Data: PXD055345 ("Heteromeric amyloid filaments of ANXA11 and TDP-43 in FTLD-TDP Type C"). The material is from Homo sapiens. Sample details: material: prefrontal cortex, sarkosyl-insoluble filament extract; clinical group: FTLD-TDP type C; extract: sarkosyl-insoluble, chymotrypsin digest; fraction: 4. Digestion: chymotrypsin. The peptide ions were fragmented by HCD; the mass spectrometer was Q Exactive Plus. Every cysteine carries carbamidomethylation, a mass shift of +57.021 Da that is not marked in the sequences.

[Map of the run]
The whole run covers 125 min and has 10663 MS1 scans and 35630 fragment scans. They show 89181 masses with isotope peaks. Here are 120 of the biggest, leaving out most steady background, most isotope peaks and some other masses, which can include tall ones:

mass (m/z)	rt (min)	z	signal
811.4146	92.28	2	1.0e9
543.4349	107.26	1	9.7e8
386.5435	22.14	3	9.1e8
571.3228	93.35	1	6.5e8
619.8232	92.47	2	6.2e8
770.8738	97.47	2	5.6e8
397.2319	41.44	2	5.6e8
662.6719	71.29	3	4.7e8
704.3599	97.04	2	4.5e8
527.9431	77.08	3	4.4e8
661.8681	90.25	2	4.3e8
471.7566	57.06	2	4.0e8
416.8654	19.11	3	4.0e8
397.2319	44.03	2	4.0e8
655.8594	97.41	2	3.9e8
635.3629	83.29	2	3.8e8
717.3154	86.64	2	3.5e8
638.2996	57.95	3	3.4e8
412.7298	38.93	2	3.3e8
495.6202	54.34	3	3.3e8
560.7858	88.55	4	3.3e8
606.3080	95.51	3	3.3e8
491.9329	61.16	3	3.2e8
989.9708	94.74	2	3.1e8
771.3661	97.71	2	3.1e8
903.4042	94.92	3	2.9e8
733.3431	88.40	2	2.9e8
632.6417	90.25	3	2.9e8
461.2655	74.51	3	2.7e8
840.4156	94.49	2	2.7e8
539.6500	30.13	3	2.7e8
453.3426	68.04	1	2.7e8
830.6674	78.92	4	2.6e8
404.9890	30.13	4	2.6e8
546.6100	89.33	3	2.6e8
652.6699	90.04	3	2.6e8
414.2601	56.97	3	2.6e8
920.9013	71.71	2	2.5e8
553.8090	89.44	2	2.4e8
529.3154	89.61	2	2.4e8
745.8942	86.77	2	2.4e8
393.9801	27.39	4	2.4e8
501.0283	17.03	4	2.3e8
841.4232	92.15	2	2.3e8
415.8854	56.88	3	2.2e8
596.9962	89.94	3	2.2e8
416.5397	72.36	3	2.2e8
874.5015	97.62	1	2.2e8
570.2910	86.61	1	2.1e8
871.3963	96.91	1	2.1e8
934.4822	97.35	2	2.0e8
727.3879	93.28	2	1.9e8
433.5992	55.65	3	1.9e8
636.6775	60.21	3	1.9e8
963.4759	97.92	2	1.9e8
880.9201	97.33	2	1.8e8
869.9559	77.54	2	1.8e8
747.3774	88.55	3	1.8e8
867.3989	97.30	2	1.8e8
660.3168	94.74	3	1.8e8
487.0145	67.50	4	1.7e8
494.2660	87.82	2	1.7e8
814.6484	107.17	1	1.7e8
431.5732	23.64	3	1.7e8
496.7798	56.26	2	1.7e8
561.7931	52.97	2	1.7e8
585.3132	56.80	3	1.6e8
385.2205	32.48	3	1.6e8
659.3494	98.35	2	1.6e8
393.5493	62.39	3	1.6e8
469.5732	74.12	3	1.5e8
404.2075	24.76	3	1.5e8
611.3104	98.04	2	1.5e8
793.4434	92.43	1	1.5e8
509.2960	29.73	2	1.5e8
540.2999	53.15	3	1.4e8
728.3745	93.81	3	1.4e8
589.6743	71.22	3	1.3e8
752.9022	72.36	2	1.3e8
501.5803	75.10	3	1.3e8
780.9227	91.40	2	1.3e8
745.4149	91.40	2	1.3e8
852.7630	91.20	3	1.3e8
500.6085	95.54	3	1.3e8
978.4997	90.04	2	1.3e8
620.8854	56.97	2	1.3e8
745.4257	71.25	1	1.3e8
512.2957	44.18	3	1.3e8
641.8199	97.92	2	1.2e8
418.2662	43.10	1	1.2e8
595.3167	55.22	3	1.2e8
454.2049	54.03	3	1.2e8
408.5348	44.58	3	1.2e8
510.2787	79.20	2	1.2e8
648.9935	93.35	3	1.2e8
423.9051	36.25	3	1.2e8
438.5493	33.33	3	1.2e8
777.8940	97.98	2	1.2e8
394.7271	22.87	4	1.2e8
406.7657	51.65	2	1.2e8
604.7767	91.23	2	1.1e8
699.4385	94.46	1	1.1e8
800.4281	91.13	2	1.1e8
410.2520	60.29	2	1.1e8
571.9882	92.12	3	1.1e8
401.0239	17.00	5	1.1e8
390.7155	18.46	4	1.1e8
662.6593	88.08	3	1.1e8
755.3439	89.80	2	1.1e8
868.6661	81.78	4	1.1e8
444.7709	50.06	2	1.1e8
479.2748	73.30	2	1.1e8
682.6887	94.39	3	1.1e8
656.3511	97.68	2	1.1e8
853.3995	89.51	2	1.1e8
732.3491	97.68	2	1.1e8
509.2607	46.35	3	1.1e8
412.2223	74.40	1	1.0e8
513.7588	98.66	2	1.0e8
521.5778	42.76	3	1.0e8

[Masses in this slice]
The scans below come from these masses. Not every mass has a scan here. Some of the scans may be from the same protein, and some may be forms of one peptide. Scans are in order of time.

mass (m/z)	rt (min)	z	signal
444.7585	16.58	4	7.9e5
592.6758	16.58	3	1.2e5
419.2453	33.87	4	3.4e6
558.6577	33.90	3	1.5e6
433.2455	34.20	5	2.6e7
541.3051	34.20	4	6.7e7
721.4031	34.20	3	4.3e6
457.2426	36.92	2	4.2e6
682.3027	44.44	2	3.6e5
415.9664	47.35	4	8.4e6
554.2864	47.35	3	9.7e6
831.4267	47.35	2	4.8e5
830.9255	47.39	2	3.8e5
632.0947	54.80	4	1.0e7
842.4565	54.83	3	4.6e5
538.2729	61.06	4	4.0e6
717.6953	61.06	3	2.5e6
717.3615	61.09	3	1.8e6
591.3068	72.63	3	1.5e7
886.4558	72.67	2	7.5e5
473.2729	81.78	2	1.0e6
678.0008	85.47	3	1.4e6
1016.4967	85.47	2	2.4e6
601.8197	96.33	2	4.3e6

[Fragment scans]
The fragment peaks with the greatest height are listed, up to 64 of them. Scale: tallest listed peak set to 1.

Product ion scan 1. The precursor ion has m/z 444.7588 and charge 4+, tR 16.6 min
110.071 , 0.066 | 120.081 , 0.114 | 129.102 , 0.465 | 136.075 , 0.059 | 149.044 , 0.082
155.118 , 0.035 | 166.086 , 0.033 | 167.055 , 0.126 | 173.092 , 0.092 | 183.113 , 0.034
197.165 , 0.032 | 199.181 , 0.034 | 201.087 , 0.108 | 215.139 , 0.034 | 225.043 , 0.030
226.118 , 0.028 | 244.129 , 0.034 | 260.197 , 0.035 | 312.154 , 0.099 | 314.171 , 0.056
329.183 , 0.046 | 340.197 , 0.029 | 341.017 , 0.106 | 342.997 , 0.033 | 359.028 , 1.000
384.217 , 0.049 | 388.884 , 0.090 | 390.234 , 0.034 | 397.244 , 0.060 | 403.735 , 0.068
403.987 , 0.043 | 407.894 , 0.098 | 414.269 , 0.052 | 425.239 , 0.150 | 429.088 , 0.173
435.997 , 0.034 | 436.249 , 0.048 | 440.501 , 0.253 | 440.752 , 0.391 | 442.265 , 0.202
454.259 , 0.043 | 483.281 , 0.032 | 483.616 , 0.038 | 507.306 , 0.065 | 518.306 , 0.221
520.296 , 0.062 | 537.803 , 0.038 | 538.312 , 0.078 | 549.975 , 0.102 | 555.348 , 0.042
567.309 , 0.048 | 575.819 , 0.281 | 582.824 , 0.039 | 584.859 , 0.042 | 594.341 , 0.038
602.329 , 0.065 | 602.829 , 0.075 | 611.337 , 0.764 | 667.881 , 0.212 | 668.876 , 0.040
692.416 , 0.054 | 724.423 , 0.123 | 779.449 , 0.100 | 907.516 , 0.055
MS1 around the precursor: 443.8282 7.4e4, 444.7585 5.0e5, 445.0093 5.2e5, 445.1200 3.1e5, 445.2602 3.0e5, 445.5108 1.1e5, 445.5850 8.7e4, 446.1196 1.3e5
Peaks accounted for: y1 +F 166.086, y4 +KRG 507.306, y6 +GK 692.416, y7 +S 779.449, y7++ 390.234, y8 +Q 907.516, y8++ 454.259, y9++ +K 518.306, y10++ +D 575.819, y10+++ 384.217, y11++ +A 611.337, y11+++ 407.894, y12++ +I 667.881, y13++ +I 724.423, y13+++ 483.281, y15+++ +AE 549.975, b3 +KAE 329.183, b4 +I 442.265, b5 +I 555.348, y10-NH3++ 567.309, y11-H2O++ 602.329, y11-NH3++ 602.829, b2-NH3 183.113, b3-NH3 312.154, b4-NH3 425.239, a4 414.269, parent-NH3++++ 440.501, AE-CO internal 173.092, AE internal 201.087, DK internal 244.129, AEI internal 314.171, immonium F 120.081, parent-NH3++++ iso1 440.752, y13+++ iso1 483.616
Best hit: KAEIIADKQSGKKRGF (confidence 0.99)
Protein: Heterogeneous nuclear ribonucleoprotein A0 (HNRNPA0, Q13151)

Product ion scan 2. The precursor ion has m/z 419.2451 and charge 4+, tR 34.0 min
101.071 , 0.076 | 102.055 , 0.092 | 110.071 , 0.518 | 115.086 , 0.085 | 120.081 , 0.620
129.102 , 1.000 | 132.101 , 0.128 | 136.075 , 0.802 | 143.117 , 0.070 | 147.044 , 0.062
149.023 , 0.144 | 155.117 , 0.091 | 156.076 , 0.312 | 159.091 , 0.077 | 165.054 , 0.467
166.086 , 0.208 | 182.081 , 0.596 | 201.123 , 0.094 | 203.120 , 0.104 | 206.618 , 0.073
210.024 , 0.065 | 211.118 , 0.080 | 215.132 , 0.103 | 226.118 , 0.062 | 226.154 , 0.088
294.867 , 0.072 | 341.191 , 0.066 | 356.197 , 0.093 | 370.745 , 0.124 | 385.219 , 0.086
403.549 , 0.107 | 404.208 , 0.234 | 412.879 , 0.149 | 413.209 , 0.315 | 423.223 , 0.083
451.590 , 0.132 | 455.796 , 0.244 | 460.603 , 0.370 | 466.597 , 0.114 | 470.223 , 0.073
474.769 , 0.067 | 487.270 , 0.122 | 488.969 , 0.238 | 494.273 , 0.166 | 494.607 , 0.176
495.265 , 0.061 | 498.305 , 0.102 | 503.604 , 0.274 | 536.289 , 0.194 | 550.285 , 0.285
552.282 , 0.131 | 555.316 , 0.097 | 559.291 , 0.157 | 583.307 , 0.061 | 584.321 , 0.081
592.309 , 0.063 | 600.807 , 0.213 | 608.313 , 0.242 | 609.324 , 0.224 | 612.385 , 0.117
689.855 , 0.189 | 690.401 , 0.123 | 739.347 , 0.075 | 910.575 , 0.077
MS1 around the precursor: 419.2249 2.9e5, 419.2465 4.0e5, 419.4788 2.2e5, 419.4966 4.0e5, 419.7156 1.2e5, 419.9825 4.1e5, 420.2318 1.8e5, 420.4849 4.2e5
Peaks accounted for: y1 +Y 182.081, b3 +RVE 385.219, b5 +VK 612.385, b6++ +K 370.745, b8 +AV 910.575, b8++ 455.796, b12++ 690.401, b12+++ 460.603, b13+++ +I 498.305, y7-H2O++ 423.223, b2-NH3++ 120.081, PKED internal 470.223, PKEDI internal 583.307, immonium E 102.055, immonium Y 136.075
Best hit: RVEVKKAVPKEDIY (confidence 0.90)
Protein: Heterogeneous nuclear ribonucleoprotein A0 (HNRNPA0, Q13151)

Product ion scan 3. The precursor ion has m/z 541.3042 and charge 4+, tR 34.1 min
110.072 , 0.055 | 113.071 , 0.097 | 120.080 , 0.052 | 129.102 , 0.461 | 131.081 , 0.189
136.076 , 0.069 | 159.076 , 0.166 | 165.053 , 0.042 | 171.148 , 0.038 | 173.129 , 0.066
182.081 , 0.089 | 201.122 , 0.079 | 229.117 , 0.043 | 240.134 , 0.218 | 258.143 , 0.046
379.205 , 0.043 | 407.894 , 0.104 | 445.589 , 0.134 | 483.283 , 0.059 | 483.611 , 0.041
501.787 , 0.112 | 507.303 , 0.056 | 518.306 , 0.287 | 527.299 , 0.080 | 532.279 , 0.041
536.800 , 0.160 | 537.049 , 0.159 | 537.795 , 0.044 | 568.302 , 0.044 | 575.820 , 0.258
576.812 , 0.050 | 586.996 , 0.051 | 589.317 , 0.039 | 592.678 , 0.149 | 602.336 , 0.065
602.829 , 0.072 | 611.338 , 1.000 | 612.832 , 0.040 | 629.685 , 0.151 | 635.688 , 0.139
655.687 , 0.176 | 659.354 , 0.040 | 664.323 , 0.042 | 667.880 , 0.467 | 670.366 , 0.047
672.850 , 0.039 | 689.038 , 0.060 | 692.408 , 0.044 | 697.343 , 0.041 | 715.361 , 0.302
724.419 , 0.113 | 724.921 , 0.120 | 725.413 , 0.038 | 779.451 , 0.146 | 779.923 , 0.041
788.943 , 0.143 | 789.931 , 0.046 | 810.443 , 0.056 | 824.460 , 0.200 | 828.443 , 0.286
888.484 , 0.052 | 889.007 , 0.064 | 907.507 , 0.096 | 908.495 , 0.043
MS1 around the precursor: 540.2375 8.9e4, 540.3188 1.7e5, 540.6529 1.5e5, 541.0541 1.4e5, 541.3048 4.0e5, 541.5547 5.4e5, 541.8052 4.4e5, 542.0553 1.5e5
Against scan 1, the neutral mass is about 386.18 Da heavier. The peaks in common include scan 1's y8, y9++, y10++, y11++, y11+++, y12++, y13++ and y13+++. Shifted by that mass: scan 1's b3 to 715.361 (b7 here), b4 to 828.443 (b8 here).
Peaks accounted for: y3 +RGF 379.205, y4 +K 507.303, y7 +SGK 779.451, y8 +Q 907.507, y9++ +K 518.306, y10++ +D 575.820, y11++ +A 611.338, y11+++ 407.894, y12++ +I 667.880, y12+++ 445.589, y13++ +I 724.419, y13+++ 483.283, y14++ +E 788.943, y15++ +A 824.460, y16+++ +K 592.678, y17+++ +E 635.688, y18++++ +V 501.787, b2 +GT 159.076, b3 +V 258.143, b7 715.361, b8 +I 828.443, y11-H2O++ 602.336, y11-NH3++ 602.829, b3-H2O 240.134, a2 131.081, parent-H2O++++ 536.800, parent-NH3++++ 537.049, TV-CO internal 173.129, TV internal 201.122, VE internal 229.117, immonium F 120.080, y13++ iso1 724.921
Best hit: GTVEKAEIIADKQSGKKRGF (confidence 0.99)
Protein: Heterogeneous nuclear ribonucleoprotein A0 (HNRNPA0, Q13151)

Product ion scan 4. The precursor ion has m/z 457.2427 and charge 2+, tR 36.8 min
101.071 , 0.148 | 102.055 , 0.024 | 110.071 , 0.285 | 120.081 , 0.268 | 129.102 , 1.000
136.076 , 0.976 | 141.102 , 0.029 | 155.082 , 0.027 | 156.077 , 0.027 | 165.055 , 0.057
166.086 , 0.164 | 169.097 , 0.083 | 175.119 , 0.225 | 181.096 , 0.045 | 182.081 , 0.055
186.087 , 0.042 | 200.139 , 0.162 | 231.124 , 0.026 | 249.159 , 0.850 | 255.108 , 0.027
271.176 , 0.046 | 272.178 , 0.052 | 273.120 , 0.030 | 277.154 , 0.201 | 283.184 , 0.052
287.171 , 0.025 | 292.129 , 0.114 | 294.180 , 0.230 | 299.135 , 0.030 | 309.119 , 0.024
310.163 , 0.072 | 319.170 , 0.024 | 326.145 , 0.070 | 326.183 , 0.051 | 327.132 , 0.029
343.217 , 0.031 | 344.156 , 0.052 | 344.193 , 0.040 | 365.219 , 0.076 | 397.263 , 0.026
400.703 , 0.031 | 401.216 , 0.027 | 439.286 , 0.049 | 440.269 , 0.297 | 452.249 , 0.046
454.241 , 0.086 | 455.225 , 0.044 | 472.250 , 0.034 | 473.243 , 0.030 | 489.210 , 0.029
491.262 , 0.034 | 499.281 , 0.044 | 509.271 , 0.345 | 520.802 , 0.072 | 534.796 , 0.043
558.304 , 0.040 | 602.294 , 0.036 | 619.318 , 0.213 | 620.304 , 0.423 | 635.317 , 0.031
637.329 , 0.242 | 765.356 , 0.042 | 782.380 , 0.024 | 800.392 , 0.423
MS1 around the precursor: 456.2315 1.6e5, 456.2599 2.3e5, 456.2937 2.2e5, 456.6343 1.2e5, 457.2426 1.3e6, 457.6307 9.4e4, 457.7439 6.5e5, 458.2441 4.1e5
Peaks accounted for: y1 +F 166.086, y2 +K 294.180, y3 +A 365.219, y4 +S 452.249, y5 +G 509.271, y6 +Q 637.329, y6++ 319.170, y7 +Y 800.392, y7++ 400.703, b2 +IY 277.154, b6 620.304, y5-H2O 491.262, y6-H2O 619.318, y6-H2O++ 310.163, y7-H2O 782.380, b6-H2O 602.294, a2 249.159, QG internal 186.087, AK internal 200.139, QGS-H2O internal 255.108, QGS internal 273.120, SAK internal 287.171, YQ internal 292.129, QGSA internal 344.156, GSAK internal 344.193, immonium Q 101.071, immonium F 120.081, immonium Y 136.076
Best hit: IYQGSAKF (confidence 0.99)
Protein: Protein-glutamine gamma-glutamyltransferase 2 (TGM2, P21980)

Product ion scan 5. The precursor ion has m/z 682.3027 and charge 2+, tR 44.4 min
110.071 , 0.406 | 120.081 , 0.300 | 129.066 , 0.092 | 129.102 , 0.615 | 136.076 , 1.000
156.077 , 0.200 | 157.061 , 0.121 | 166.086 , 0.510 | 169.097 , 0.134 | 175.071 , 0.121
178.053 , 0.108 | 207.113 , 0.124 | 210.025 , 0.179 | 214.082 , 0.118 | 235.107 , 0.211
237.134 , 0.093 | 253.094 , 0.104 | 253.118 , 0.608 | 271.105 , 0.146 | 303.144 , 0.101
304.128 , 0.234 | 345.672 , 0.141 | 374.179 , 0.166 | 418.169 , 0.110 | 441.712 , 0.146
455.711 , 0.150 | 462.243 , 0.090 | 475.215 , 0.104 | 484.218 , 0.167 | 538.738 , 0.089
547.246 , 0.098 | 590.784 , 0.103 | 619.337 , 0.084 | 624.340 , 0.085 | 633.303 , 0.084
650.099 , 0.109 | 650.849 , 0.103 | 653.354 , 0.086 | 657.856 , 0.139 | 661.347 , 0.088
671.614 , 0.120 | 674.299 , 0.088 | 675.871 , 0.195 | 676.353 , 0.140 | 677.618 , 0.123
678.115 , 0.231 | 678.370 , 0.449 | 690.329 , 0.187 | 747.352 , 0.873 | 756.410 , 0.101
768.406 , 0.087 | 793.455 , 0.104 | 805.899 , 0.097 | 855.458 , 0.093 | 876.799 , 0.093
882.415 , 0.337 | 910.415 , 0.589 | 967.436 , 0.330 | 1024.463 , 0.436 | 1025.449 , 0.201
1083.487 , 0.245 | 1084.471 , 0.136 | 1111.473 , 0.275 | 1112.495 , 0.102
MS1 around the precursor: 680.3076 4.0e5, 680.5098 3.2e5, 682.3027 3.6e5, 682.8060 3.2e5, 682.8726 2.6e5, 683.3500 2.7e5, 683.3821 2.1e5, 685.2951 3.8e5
Peaks accounted for: y1 +F 166.086, y2 +S 253.118, b4 462.243, b7 +GGG 633.303, b8 +G 690.329, b8++ 345.672, b9 +G 747.352, b9++ 374.179, b10 +Y 910.415, b10++ 455.711, b11 +G 967.436, b11++ 484.218, b12 +G 1024.463, y2-H2O 235.107, b11-H2O++ 475.215, b13-H2O++ 547.246, a10 882.415, SS-H2O internal 157.061, SS internal 175.071, immonium F 120.081, immonium Y 136.076
Best hit: R[Dimethyl]GGYGGGGGYGGSSF (confidence 0.85)
Protein: Heterogeneous nuclear ribonucleoprotein A0 (HNRNPA0, Q13151)

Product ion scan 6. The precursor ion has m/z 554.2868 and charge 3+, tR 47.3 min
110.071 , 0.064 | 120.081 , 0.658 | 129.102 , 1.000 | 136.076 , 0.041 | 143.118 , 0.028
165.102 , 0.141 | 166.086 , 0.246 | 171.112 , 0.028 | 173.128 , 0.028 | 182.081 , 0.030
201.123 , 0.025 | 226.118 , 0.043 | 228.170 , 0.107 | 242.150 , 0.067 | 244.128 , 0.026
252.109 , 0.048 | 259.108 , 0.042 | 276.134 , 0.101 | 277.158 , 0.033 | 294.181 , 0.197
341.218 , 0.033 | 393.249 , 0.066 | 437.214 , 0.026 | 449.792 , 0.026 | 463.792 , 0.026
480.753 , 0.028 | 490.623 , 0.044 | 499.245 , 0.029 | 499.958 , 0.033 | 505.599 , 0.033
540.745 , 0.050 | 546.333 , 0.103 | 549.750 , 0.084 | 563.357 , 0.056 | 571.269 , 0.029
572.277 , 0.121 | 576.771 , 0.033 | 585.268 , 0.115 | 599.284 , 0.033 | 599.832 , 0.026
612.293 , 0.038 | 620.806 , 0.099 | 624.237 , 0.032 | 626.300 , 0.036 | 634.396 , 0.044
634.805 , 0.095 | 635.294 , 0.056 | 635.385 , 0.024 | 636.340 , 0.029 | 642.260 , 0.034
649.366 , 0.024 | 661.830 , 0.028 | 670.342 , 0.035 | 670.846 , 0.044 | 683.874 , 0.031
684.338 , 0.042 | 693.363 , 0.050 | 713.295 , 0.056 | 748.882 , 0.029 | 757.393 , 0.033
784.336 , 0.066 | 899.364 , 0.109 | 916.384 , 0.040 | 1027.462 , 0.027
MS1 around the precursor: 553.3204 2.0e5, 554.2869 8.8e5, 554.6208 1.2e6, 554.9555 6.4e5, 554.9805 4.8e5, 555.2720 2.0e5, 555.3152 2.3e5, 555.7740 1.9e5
Peaks accounted for: y1 +F 166.086, y2 +K 294.181, y3 +V 393.249, y5 +AV 563.357, y6 +A 634.396, y12++ 636.340, y13++ +N 693.363, y14++ +Q 757.393, b2 +FQ 276.134, b5 +NHD 642.260, b6 +A 713.295, b7 +A 784.336, b8 +D 899.364, b9 +K 1027.462, b10++ +A 549.750, b11++ +A 585.268, b12++ +V 634.805, b13++ +V 684.338, y2-NH3 277.158, y5-NH3 546.333, y14-NH3++ 748.882, b2-NH3 259.108, b10-H2O++ 540.745, AV-CO internal 143.118, AV internal 171.112, VK internal 228.170, AAV internal 242.150, DK internal 244.128, NH internal 252.109, AAVV internal 341.218, immonium H 110.071, immonium F 120.081
Best hit: FQNHDAADKAAVVKF (confidence 0.99)
Protein: Heterogeneous nuclear ribonucleoprotein A0 (HNRNPA0, Q13151)

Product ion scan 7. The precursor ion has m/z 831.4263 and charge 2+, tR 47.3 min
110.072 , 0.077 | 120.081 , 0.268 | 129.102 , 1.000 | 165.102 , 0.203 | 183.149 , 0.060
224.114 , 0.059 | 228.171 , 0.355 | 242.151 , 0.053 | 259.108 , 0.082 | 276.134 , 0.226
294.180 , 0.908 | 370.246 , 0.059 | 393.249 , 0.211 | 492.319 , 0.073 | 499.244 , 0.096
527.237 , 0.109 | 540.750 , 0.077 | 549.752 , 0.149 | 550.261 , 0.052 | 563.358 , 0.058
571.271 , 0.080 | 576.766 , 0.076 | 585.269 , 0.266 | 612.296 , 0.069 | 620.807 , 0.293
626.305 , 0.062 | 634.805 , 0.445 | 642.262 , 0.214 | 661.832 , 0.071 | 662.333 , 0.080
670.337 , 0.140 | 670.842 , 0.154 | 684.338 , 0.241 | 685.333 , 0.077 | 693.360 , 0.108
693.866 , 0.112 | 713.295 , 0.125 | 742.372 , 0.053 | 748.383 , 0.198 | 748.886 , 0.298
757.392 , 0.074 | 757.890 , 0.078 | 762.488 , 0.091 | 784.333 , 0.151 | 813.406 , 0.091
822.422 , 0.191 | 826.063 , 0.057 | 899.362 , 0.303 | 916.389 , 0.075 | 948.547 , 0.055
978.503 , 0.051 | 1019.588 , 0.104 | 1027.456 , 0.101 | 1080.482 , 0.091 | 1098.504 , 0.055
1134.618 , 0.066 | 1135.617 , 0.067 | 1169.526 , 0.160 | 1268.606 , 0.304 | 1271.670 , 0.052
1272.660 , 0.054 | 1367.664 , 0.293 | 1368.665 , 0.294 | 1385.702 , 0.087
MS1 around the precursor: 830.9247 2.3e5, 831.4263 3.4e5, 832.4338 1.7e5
Peaks accounted for: y2 +KF 294.180, y3 +V 393.249, y4 +V 492.319, y5 +A 563.358, y7 +KA 762.488, y9 +AD 948.547, y10 +A 1019.588, y11 +D 1134.618, y12 +H 1271.670, y13 +N 1385.702, y13++ 693.360, y14++ +Q 757.392, b2 +FQ 276.134, b4 +NH 527.237, b5 +D 642.262, b6 +A 713.295, b7 +A 784.333, b8 +D 899.362, b9 +K 1027.456, b10 +A 1098.504, b10++ 549.752, b11 +A 1169.526, b11++ 585.269, b12 +V 1268.606, b12++ 634.805, b13 +V 1367.664, b13++ 684.338, b14++ +K 748.383, y14-NH3++ 748.886, b2-NH3 259.108, b10-H2O 1080.482, b10-H2O++ 540.750, a4 499.244, parent-NH3++ 822.422, VK internal 228.171, AAV internal 242.151, KAAV internal 370.246, immonium H 110.072, immonium F 120.081, y13++ iso1 693.866, y14++ iso1 757.890, y11 iso1 1135.617, b13 iso1 1368.665
Best hit: FQNHDAADKAAVVKF selected as M+1 (confidence 0.99)
Protein: Heterogeneous nuclear ribonucleoprotein A0 (HNRNPA0, Q13151)

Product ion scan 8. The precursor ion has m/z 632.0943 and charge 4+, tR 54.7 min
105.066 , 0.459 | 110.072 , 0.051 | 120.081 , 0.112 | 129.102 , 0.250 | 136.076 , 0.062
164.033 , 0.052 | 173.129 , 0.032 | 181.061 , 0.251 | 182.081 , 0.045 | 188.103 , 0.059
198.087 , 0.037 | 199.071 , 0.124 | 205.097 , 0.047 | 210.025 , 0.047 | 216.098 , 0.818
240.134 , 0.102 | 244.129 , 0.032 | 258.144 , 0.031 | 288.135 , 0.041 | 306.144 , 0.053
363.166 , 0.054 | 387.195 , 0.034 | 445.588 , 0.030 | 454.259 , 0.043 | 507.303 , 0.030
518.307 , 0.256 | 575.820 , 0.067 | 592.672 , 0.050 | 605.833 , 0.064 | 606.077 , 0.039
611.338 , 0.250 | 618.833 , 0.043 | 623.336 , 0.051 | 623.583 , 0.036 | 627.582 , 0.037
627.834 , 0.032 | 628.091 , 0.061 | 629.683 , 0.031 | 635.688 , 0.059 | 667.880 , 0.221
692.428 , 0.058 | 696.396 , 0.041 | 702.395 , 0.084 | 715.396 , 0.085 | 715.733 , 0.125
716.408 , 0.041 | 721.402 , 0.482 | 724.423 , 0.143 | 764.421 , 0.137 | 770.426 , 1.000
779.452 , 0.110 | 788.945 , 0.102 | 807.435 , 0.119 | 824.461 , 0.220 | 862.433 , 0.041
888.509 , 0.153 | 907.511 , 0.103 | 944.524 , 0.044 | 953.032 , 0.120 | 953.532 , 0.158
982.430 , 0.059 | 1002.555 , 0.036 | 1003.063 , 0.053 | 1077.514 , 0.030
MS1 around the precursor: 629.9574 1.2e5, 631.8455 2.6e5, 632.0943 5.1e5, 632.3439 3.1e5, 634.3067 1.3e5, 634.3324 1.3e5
Peaks accounted for: y4 507.303, y7 +SGK 779.452, y8 +Q 907.511, y8++ 454.259, y9++ +K 518.307, y10++ +D 575.820, y11++ +A 611.338, y12++ +I 667.880, y12+++ 445.588, y13++ +I 724.423, y14++ +E 788.945, y15++ +A 824.461, y16++ +K 888.509, y16+++ 592.672, y17++ +E 953.032, y17+++ 635.688, y19+++ +TV 702.395, y20+++ +G 721.402, y21+++ +F 770.426, b2 +SQ 216.098, b3 +F 363.166, b10 1077.514, y2-H2O 205.097, y17-NH3++ 944.524, b2-H2O 198.087, b2-NH3 199.071, a2 188.103, parent-NH3++++ 627.582, EK-H2O internal 240.134, DK internal 244.129, EK internal 258.144, FGT-H2O internal 288.135, FGT internal 306.144, immonium F 120.081, parent-NH3++++ iso1 627.834, y17++ iso1 953.532
Best hit: SQFGTVEKAEIIADKQSGKKRGF selected as M+1 (confidence 0.99)
Protein: Heterogeneous nuclear ribonucleoprotein A0 (HNRNPA0, Q13151)

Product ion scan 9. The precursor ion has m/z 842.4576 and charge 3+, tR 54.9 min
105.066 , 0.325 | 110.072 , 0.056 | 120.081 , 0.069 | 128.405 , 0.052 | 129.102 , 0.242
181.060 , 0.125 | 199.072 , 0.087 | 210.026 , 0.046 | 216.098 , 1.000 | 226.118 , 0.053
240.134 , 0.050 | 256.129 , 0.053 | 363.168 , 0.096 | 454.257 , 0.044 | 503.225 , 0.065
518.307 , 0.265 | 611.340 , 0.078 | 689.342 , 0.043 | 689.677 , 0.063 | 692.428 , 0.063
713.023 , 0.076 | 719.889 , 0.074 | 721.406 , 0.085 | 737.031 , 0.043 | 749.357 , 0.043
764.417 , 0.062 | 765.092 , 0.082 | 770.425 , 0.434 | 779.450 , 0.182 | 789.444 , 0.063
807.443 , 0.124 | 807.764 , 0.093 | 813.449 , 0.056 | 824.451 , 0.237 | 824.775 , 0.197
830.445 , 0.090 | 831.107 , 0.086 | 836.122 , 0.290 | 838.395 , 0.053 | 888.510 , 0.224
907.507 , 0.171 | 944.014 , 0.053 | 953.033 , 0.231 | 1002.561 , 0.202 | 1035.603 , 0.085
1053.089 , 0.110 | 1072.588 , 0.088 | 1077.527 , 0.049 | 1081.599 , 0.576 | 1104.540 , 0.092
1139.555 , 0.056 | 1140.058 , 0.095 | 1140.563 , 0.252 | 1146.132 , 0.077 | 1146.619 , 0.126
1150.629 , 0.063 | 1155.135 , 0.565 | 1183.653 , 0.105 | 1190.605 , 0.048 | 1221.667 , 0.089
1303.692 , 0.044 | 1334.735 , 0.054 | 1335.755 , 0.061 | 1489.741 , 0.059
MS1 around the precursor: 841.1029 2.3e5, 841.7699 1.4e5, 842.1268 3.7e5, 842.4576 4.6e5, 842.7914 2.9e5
Peaks accounted for: y6 692.428, y7 +S 779.450, y8 +Q 907.507, y8++ 454.257, y9 +K 1035.603, y9++ 518.307, y10 +D 1150.629, y11 +A 1221.667, y11++ 611.340, y12 +I 1334.735, y15++ +AEI 824.451, y16++ +K 888.510, y17++ +E 953.033, y18++ +V 1002.561, y19++ +T 1053.089, y20++ +G 1081.599, y20+++ 721.406, y21++ +F 1155.135, y21+++ 770.425, b2 +SQ 216.098, b3 +F 363.168, b7 749.357, b10 +KAE 1077.527, b11 +I 1190.605, b12 +I 1303.692, b14 +AD 1489.741, y17-H2O++ 944.014, y20-H2O++ 1072.588, y21-H2O++ 1146.132, y21-NH3++ 1146.619, b2-NH3 199.072, b5-H2O 503.225, parent-H2O+++ 836.122, immonium F 120.081
Best hit: SQFGTVEKAEIIADKQSGKKRGF selected as M+1 (confidence 0.99)
Protein: Heterogeneous nuclear ribonucleoprotein A0 (HNRNPA0, Q13151)

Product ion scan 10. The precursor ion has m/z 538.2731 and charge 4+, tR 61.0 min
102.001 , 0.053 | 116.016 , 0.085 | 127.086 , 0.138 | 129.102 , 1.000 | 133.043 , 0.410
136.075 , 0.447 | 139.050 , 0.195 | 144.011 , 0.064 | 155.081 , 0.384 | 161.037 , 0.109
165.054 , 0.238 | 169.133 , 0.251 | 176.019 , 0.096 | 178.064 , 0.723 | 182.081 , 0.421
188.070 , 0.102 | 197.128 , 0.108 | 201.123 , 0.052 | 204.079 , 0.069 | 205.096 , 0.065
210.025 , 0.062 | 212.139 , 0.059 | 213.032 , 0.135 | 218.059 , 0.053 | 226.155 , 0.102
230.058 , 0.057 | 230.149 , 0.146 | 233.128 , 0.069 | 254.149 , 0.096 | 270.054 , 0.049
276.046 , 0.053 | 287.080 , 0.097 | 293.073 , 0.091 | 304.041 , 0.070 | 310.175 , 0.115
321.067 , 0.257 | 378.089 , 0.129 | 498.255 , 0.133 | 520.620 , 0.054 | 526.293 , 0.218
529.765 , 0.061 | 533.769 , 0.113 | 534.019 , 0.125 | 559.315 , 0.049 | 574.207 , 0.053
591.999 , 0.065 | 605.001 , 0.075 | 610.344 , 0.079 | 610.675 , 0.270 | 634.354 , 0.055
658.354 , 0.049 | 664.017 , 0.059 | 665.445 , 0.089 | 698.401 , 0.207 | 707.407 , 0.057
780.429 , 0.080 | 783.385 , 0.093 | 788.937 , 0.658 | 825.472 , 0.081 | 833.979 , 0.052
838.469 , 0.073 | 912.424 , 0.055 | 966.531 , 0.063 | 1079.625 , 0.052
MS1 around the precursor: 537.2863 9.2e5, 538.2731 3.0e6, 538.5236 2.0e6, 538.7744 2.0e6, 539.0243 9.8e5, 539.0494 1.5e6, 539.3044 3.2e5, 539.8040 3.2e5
Peaks accounted for: y1 +Y 182.081, y2 +K 310.175, y4 +ST 498.255, y7 +GDL 783.385, y8 +E 912.424, y14++ 788.937, y14+++ 526.293, y15++ +V 838.469, y15+++ 559.315, y17+++ +GP 610.675, y18+++ +C 664.017, b2 +CC 321.067, b3 +G 378.089, b5 +PV 574.207, y14-NH3++ 780.429, a1 133.043, a2 293.073, parent-H2O++++ 533.769, parent-NH3++++ 534.019, GPV internal 254.149, PVRAIK internal 665.445, immonium Y 136.075
Best hit: CCGPVPVRAIKEGDLSTKY (confidence 0.99)
Protein: Protein-glutamine gamma-glutamyltransferase 2 (TGM2, P21980)

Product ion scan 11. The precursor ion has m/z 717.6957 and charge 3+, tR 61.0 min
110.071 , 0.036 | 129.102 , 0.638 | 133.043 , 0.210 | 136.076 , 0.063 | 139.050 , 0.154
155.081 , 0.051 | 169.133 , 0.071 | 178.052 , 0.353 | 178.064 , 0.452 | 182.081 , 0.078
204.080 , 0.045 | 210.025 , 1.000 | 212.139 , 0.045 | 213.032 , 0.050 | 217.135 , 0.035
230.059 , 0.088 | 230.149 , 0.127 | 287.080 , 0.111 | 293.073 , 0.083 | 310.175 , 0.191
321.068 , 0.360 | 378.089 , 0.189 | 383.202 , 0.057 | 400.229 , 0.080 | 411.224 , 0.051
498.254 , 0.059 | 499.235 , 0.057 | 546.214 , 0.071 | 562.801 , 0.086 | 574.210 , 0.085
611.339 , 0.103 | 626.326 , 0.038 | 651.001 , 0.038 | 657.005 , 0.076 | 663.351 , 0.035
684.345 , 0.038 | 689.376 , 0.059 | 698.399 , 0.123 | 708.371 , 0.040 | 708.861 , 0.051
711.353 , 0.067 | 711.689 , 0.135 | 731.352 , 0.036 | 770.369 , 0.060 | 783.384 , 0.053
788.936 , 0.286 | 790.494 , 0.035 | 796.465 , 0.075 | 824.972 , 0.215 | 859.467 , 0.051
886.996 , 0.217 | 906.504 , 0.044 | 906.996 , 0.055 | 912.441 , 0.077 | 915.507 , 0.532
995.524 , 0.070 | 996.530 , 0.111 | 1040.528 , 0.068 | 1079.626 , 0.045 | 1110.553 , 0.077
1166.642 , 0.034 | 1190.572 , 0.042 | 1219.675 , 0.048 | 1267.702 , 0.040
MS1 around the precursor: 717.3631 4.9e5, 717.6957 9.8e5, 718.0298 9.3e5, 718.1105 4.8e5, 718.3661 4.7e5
Peaks accounted for: y1 +Y 182.081, y2 +K 310.175, y3 +T 411.224, y4 +S 498.254, y5 +L 611.339, y7 +GD 783.384, y9 +KE 1040.528, y14++ 788.936, y16++ +PV 886.996, y17++ +G 915.507, y18++ +C 995.524, b2 +CC 321.068, b3 +G 378.089, b5 +PV 574.210, b9++ 499.235, b10 +I 1110.553, b12++ +KE 684.345, b14++ +GD 770.369, y17-H2O++ 906.504, y17-NH3++ 906.996, a1 133.043, a2 293.073, a5 546.214, parent-H2O+++ 711.353, parent-NH3+++ 711.689, GP internal 155.081, TK-H2O internal 212.139, TK internal 230.149, immonium Y 136.076
Best hit: CCGPVPVRAIKEGDLSTKY selected as M+1 (confidence 0.99)
Protein: Protein-glutamine gamma-glutamyltransferase 2 (TGM2, P21980)

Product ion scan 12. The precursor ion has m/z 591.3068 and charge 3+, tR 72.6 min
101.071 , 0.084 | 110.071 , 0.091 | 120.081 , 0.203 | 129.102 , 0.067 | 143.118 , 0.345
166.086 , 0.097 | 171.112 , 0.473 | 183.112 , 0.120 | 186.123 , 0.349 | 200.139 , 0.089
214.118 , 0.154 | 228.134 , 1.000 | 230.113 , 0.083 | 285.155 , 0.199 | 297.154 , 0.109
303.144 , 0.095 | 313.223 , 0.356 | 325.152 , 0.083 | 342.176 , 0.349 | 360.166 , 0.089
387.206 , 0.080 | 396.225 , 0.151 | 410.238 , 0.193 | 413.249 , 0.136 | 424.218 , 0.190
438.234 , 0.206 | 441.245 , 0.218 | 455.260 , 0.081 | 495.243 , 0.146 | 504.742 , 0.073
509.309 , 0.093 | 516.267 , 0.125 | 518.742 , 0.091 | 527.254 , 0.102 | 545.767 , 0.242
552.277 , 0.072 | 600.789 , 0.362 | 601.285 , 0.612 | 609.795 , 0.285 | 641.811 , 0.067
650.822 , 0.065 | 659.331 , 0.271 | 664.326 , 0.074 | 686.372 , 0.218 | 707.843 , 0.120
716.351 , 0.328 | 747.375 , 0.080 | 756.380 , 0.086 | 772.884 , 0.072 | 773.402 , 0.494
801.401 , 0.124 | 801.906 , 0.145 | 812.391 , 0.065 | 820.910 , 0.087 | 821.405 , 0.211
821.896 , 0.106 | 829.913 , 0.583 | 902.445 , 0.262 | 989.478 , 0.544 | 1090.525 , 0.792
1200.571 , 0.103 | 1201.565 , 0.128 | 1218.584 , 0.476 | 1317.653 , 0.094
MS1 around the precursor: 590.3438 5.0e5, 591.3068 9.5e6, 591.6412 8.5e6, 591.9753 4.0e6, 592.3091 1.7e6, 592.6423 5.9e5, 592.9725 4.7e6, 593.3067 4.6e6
Peaks accounted for: y1 +F 166.086, y2 +H 303.144, y3 +G 360.166, y4 +R 516.267, y6 +GL 686.372, y7 +S 773.402, y7++ 387.206, y8 +E 902.445, y9 +S 989.478, y9++ 495.243, y10 +T 1090.525, y10++ 545.767, y11 +Q 1218.584, y11++ 609.795, y12 +V 1317.653, y12++ 659.331, y13++ +N 716.351, y15++ +GL 801.401, y16++ +G 829.913, b2 +IG 171.112, b3 +G 228.134, b5 +LN 455.260, y7-NH3 756.380, y11-H2O 1200.571, y11-NH3 1201.565, y11-H2O++ 600.789, y11-NH3++ 601.285, y12-NH3++ 650.822, y13-NH3++ 707.843, y16-H2O++ 820.910, y16-NH3++ 821.405, b5-NH3 438.234, a2 143.118, a3 200.139, NV-CO internal 186.123, NV internal 214.118, QT internal 230.113, GLN internal 285.155, NVQ internal 342.176, immonium Q 101.071, immonium H 110.071, immonium F 120.081, y15++ iso1 801.906
Best hit: IGGLNVQTSESGLRGHF (confidence 0.99)
Protein: Heterogeneous nuclear ribonucleoprotein A0 (HNRNPA0, Q13151)

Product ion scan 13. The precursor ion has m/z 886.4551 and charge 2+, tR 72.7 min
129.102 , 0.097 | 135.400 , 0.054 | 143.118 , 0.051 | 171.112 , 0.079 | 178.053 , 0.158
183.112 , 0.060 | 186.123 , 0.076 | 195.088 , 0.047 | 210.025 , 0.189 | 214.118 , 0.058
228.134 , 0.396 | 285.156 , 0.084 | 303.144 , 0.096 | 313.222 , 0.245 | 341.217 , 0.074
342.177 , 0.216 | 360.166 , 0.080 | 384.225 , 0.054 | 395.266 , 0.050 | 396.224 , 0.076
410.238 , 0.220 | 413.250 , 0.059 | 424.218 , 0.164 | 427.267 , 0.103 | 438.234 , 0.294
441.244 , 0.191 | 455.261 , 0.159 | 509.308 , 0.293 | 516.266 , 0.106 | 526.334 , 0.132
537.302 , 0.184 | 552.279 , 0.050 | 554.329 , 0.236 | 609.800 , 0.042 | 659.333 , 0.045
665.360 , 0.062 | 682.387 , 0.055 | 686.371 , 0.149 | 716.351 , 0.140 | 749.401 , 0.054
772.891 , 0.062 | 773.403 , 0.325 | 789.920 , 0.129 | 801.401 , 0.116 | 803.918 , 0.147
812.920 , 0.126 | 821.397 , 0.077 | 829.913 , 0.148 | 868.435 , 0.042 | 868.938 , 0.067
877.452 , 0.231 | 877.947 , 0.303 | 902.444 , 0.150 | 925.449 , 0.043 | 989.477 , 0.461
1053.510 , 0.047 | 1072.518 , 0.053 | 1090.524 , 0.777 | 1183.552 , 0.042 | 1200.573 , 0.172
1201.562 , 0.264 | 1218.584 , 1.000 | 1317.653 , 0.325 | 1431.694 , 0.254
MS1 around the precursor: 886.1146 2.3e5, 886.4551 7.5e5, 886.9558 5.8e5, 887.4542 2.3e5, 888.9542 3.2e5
Same neutral mass as scan 12, in a different charge state and at about the same time. The peaks in common include scan 12's y10, y11, y11++, y12, y12++, y13++, y15++ and y16++.
Peaks accounted for: y2 +HF 303.144, y3 +G 360.166, y4 +R 516.266, y6 +GL 686.371, y7 +S 773.403, y8 +E 902.444, y9 +S 989.477, y10 +T 1090.524, y11 +Q 1218.584, y11++ 609.800, y12 +V 1317.653, y12++ 659.333, y13 +N 1431.694, y13++ 716.351, y14++ +L 772.891, y15++ +G 801.401, y16++ +G 829.913, b2 +IG 171.112, b3 +G 228.134, b4 +L 341.217, b5 +N 455.261, b6 +V 554.329, b7 +Q 682.387, b16++ 803.918, y10-H2O 1072.518, y11-H2O 1200.573, y11-NH3 1201.562, y16-NH3++ 821.397, b5-NH3 438.234, b6-NH3 537.302, b7-NH3 665.360, a2 143.118, a4 313.222, a5 427.267, a6 526.334, parent-H2O++ 877.452, parent-NH3++ 877.947, NV-CO internal 186.123, GH internal 195.088, NV internal 214.118, GLN internal 285.156, NVQ internal 342.177, GLNV internal 384.225
Best hit: IGGLNVQTSESGLRGHF (confidence 0.99)
Protein: Heterogeneous nuclear ribonucleoprotein A0 (HNRNPA0, Q13151)

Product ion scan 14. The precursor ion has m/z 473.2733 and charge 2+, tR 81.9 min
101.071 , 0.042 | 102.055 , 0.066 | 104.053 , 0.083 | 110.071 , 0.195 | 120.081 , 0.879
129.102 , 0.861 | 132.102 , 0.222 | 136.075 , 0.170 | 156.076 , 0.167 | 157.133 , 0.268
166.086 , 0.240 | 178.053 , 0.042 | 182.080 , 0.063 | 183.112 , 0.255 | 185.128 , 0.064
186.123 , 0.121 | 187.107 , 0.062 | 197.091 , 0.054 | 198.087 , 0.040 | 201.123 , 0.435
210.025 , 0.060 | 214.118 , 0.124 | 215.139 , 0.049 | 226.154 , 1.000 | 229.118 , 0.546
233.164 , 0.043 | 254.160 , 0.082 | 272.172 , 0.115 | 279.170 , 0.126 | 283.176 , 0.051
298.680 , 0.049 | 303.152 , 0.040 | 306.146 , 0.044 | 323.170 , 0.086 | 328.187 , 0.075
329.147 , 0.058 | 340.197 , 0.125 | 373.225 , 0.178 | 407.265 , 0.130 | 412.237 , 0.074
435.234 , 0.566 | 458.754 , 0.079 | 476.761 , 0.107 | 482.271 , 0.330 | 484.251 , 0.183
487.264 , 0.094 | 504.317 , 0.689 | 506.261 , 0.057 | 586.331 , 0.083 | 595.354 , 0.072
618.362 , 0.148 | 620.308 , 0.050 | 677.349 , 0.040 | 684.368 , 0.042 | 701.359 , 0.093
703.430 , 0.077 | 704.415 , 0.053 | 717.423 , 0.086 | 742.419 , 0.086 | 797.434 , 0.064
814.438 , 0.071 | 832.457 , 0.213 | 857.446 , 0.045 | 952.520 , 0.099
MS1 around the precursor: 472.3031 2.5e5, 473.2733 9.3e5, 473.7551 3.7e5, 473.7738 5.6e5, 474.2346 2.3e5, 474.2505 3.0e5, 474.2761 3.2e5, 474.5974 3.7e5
Peaks accounted for: y1 +L 132.102, y2 +F 279.170, y3 +K 407.265, y4 +P 504.317, y5 +N 618.362, y6 +V 717.423, y7 +D 832.457, b2 +LD 229.118, b3 +V 328.187, b7 814.438, a2 201.123, DVN internal 329.147, NPK internal 340.197, PKF internal 373.225, NPKF internal 487.264, immonium F 120.081
Best hit: LDVNPKFL (confidence 0.99)
Protein: Protein-glutamine gamma-glutamyltransferase 2 (TGM2, P21980)

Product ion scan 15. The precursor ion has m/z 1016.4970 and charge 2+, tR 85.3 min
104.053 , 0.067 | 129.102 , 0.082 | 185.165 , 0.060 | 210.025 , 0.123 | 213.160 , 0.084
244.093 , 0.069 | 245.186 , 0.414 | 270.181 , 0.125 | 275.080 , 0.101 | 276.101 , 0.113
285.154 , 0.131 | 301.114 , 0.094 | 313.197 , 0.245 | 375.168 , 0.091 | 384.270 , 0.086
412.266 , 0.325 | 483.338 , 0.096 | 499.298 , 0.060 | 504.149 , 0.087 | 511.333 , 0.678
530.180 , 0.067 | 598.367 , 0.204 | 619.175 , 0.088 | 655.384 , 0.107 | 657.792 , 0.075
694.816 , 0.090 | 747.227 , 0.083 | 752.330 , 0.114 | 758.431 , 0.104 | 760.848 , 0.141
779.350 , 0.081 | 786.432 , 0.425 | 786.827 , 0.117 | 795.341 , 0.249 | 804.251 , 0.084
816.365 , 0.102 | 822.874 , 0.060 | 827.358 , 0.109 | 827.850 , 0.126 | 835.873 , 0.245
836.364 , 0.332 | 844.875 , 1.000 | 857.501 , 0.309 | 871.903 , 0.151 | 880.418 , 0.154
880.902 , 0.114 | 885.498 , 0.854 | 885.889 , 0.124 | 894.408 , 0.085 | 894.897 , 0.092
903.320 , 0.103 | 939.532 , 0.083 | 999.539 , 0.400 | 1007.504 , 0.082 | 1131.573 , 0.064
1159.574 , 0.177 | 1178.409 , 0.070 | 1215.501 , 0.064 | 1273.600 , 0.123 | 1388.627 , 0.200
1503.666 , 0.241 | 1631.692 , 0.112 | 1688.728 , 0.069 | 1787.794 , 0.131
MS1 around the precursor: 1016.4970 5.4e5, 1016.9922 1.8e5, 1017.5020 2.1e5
Peaks accounted for: y2 +LL 245.186, b3 +VGR 313.197, b4 +V 412.266, b5 +V 511.333, b6 +S 598.367, b7 +G 655.384, b8 +M 786.432, b9 +V 885.498, b10 +N 999.539, b11 +C 1159.574, b12 +N 1273.600, b13 +D 1388.627, b13++ 694.816, b14 +D 1503.666, b14++ 752.330, b15++ +Q 816.365, b16 +G 1688.728, b16++ 844.875, b17 +V 1787.794, b17++ 894.408, b16-H2O++ 835.873, b16-NH3++ 836.364, b17-NH3++ 885.889, a2 129.102, a4 384.270, a5 483.338, a8 758.431, a9 857.501, a11 1131.573, parent-H2O++ 1007.504, VL-CO internal 185.165, VL internal 213.160, DQ internal 244.093, GVL internal 270.181, NC internal 275.080, SGM internal 276.101, QGV internal 285.154, DQG internal 301.114, VSGM internal 375.168, NCND internal 504.149, immonium M 104.053
Best hit: VGRVVSGMVNCNDDQGVLL (confidence 0.99)
Protein: Protein-glutamine gamma-glutamyltransferase 2 (TGM2, P21980)

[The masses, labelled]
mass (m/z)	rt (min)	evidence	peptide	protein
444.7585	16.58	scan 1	KAEIIADKQSGKKRGF	HNRNPA0
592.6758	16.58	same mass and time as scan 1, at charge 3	KAEIIADKQSGKKRGF	HNRNPA0
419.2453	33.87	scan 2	RVEVKKAVPKEDIY	HNRNPA0
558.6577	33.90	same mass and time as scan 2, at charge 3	RVEVKKAVPKEDIY	HNRNPA0
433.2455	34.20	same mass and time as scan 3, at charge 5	GTVEKAEIIADKQSGKKRGF	HNRNPA0
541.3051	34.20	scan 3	GTVEKAEIIADKQSGKKRGF	HNRNPA0
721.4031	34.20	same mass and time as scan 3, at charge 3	GTVEKAEIIADKQSGKKRGF	HNRNPA0
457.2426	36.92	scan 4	IYQGSAKF	TGM2
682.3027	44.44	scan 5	R[Dimethyl]GGYGGGGGYGGSSF	HNRNPA0
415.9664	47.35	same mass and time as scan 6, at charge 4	FQNHDAADKAAVVKF	HNRNPA0
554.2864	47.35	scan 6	FQNHDAADKAAVVKF	HNRNPA0
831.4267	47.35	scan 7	FQNHDAADKAAVVKF selected as M+1	HNRNPA0
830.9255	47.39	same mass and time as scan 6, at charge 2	FQNHDAADKAAVVKF	HNRNPA0
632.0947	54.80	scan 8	SQFGTVEKAEIIADKQSGKKRGF selected as M+1	HNRNPA0
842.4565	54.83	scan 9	SQFGTVEKAEIIADKQSGKKRGF selected as M+1	HNRNPA0
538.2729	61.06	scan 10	CCGPVPVRAIKEGDLSTKY	TGM2
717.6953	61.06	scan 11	CCGPVPVRAIKEGDLSTKY selected as M+1	TGM2
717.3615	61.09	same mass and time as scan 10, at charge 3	CCGPVPVRAIKEGDLSTKY	TGM2
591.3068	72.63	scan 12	IGGLNVQTSESGLRGHF	HNRNPA0
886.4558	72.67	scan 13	IGGLNVQTSESGLRGHF	HNRNPA0
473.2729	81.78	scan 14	LDVNPKFL	TGM2
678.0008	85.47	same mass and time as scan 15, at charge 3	VGRVVSGMVNCNDDQGVLL	TGM2
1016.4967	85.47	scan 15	VGRVVSGMVNCNDDQGVLL	TGM2
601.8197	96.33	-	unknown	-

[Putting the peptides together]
- Scans 1, 2, 3, 5, 6, 7, 8, 9, 12 and 13: 7 peptides of Heterogeneous nuclear ribonucleoprotein A0 (HNRNPA0, Q13151). These scans cover residues 11-27, 119-141, 146-160, 167-180 and 291-305 of its 305 residues.
- Scans 4, 10, 11, 14 and 15: 4 peptides of Protein-glutamine gamma-glutamyltransferase 2 (TGM2, P21980). These scans cover residues 167-174, 197-204, 220-238 and 370-388 of its 687 residues.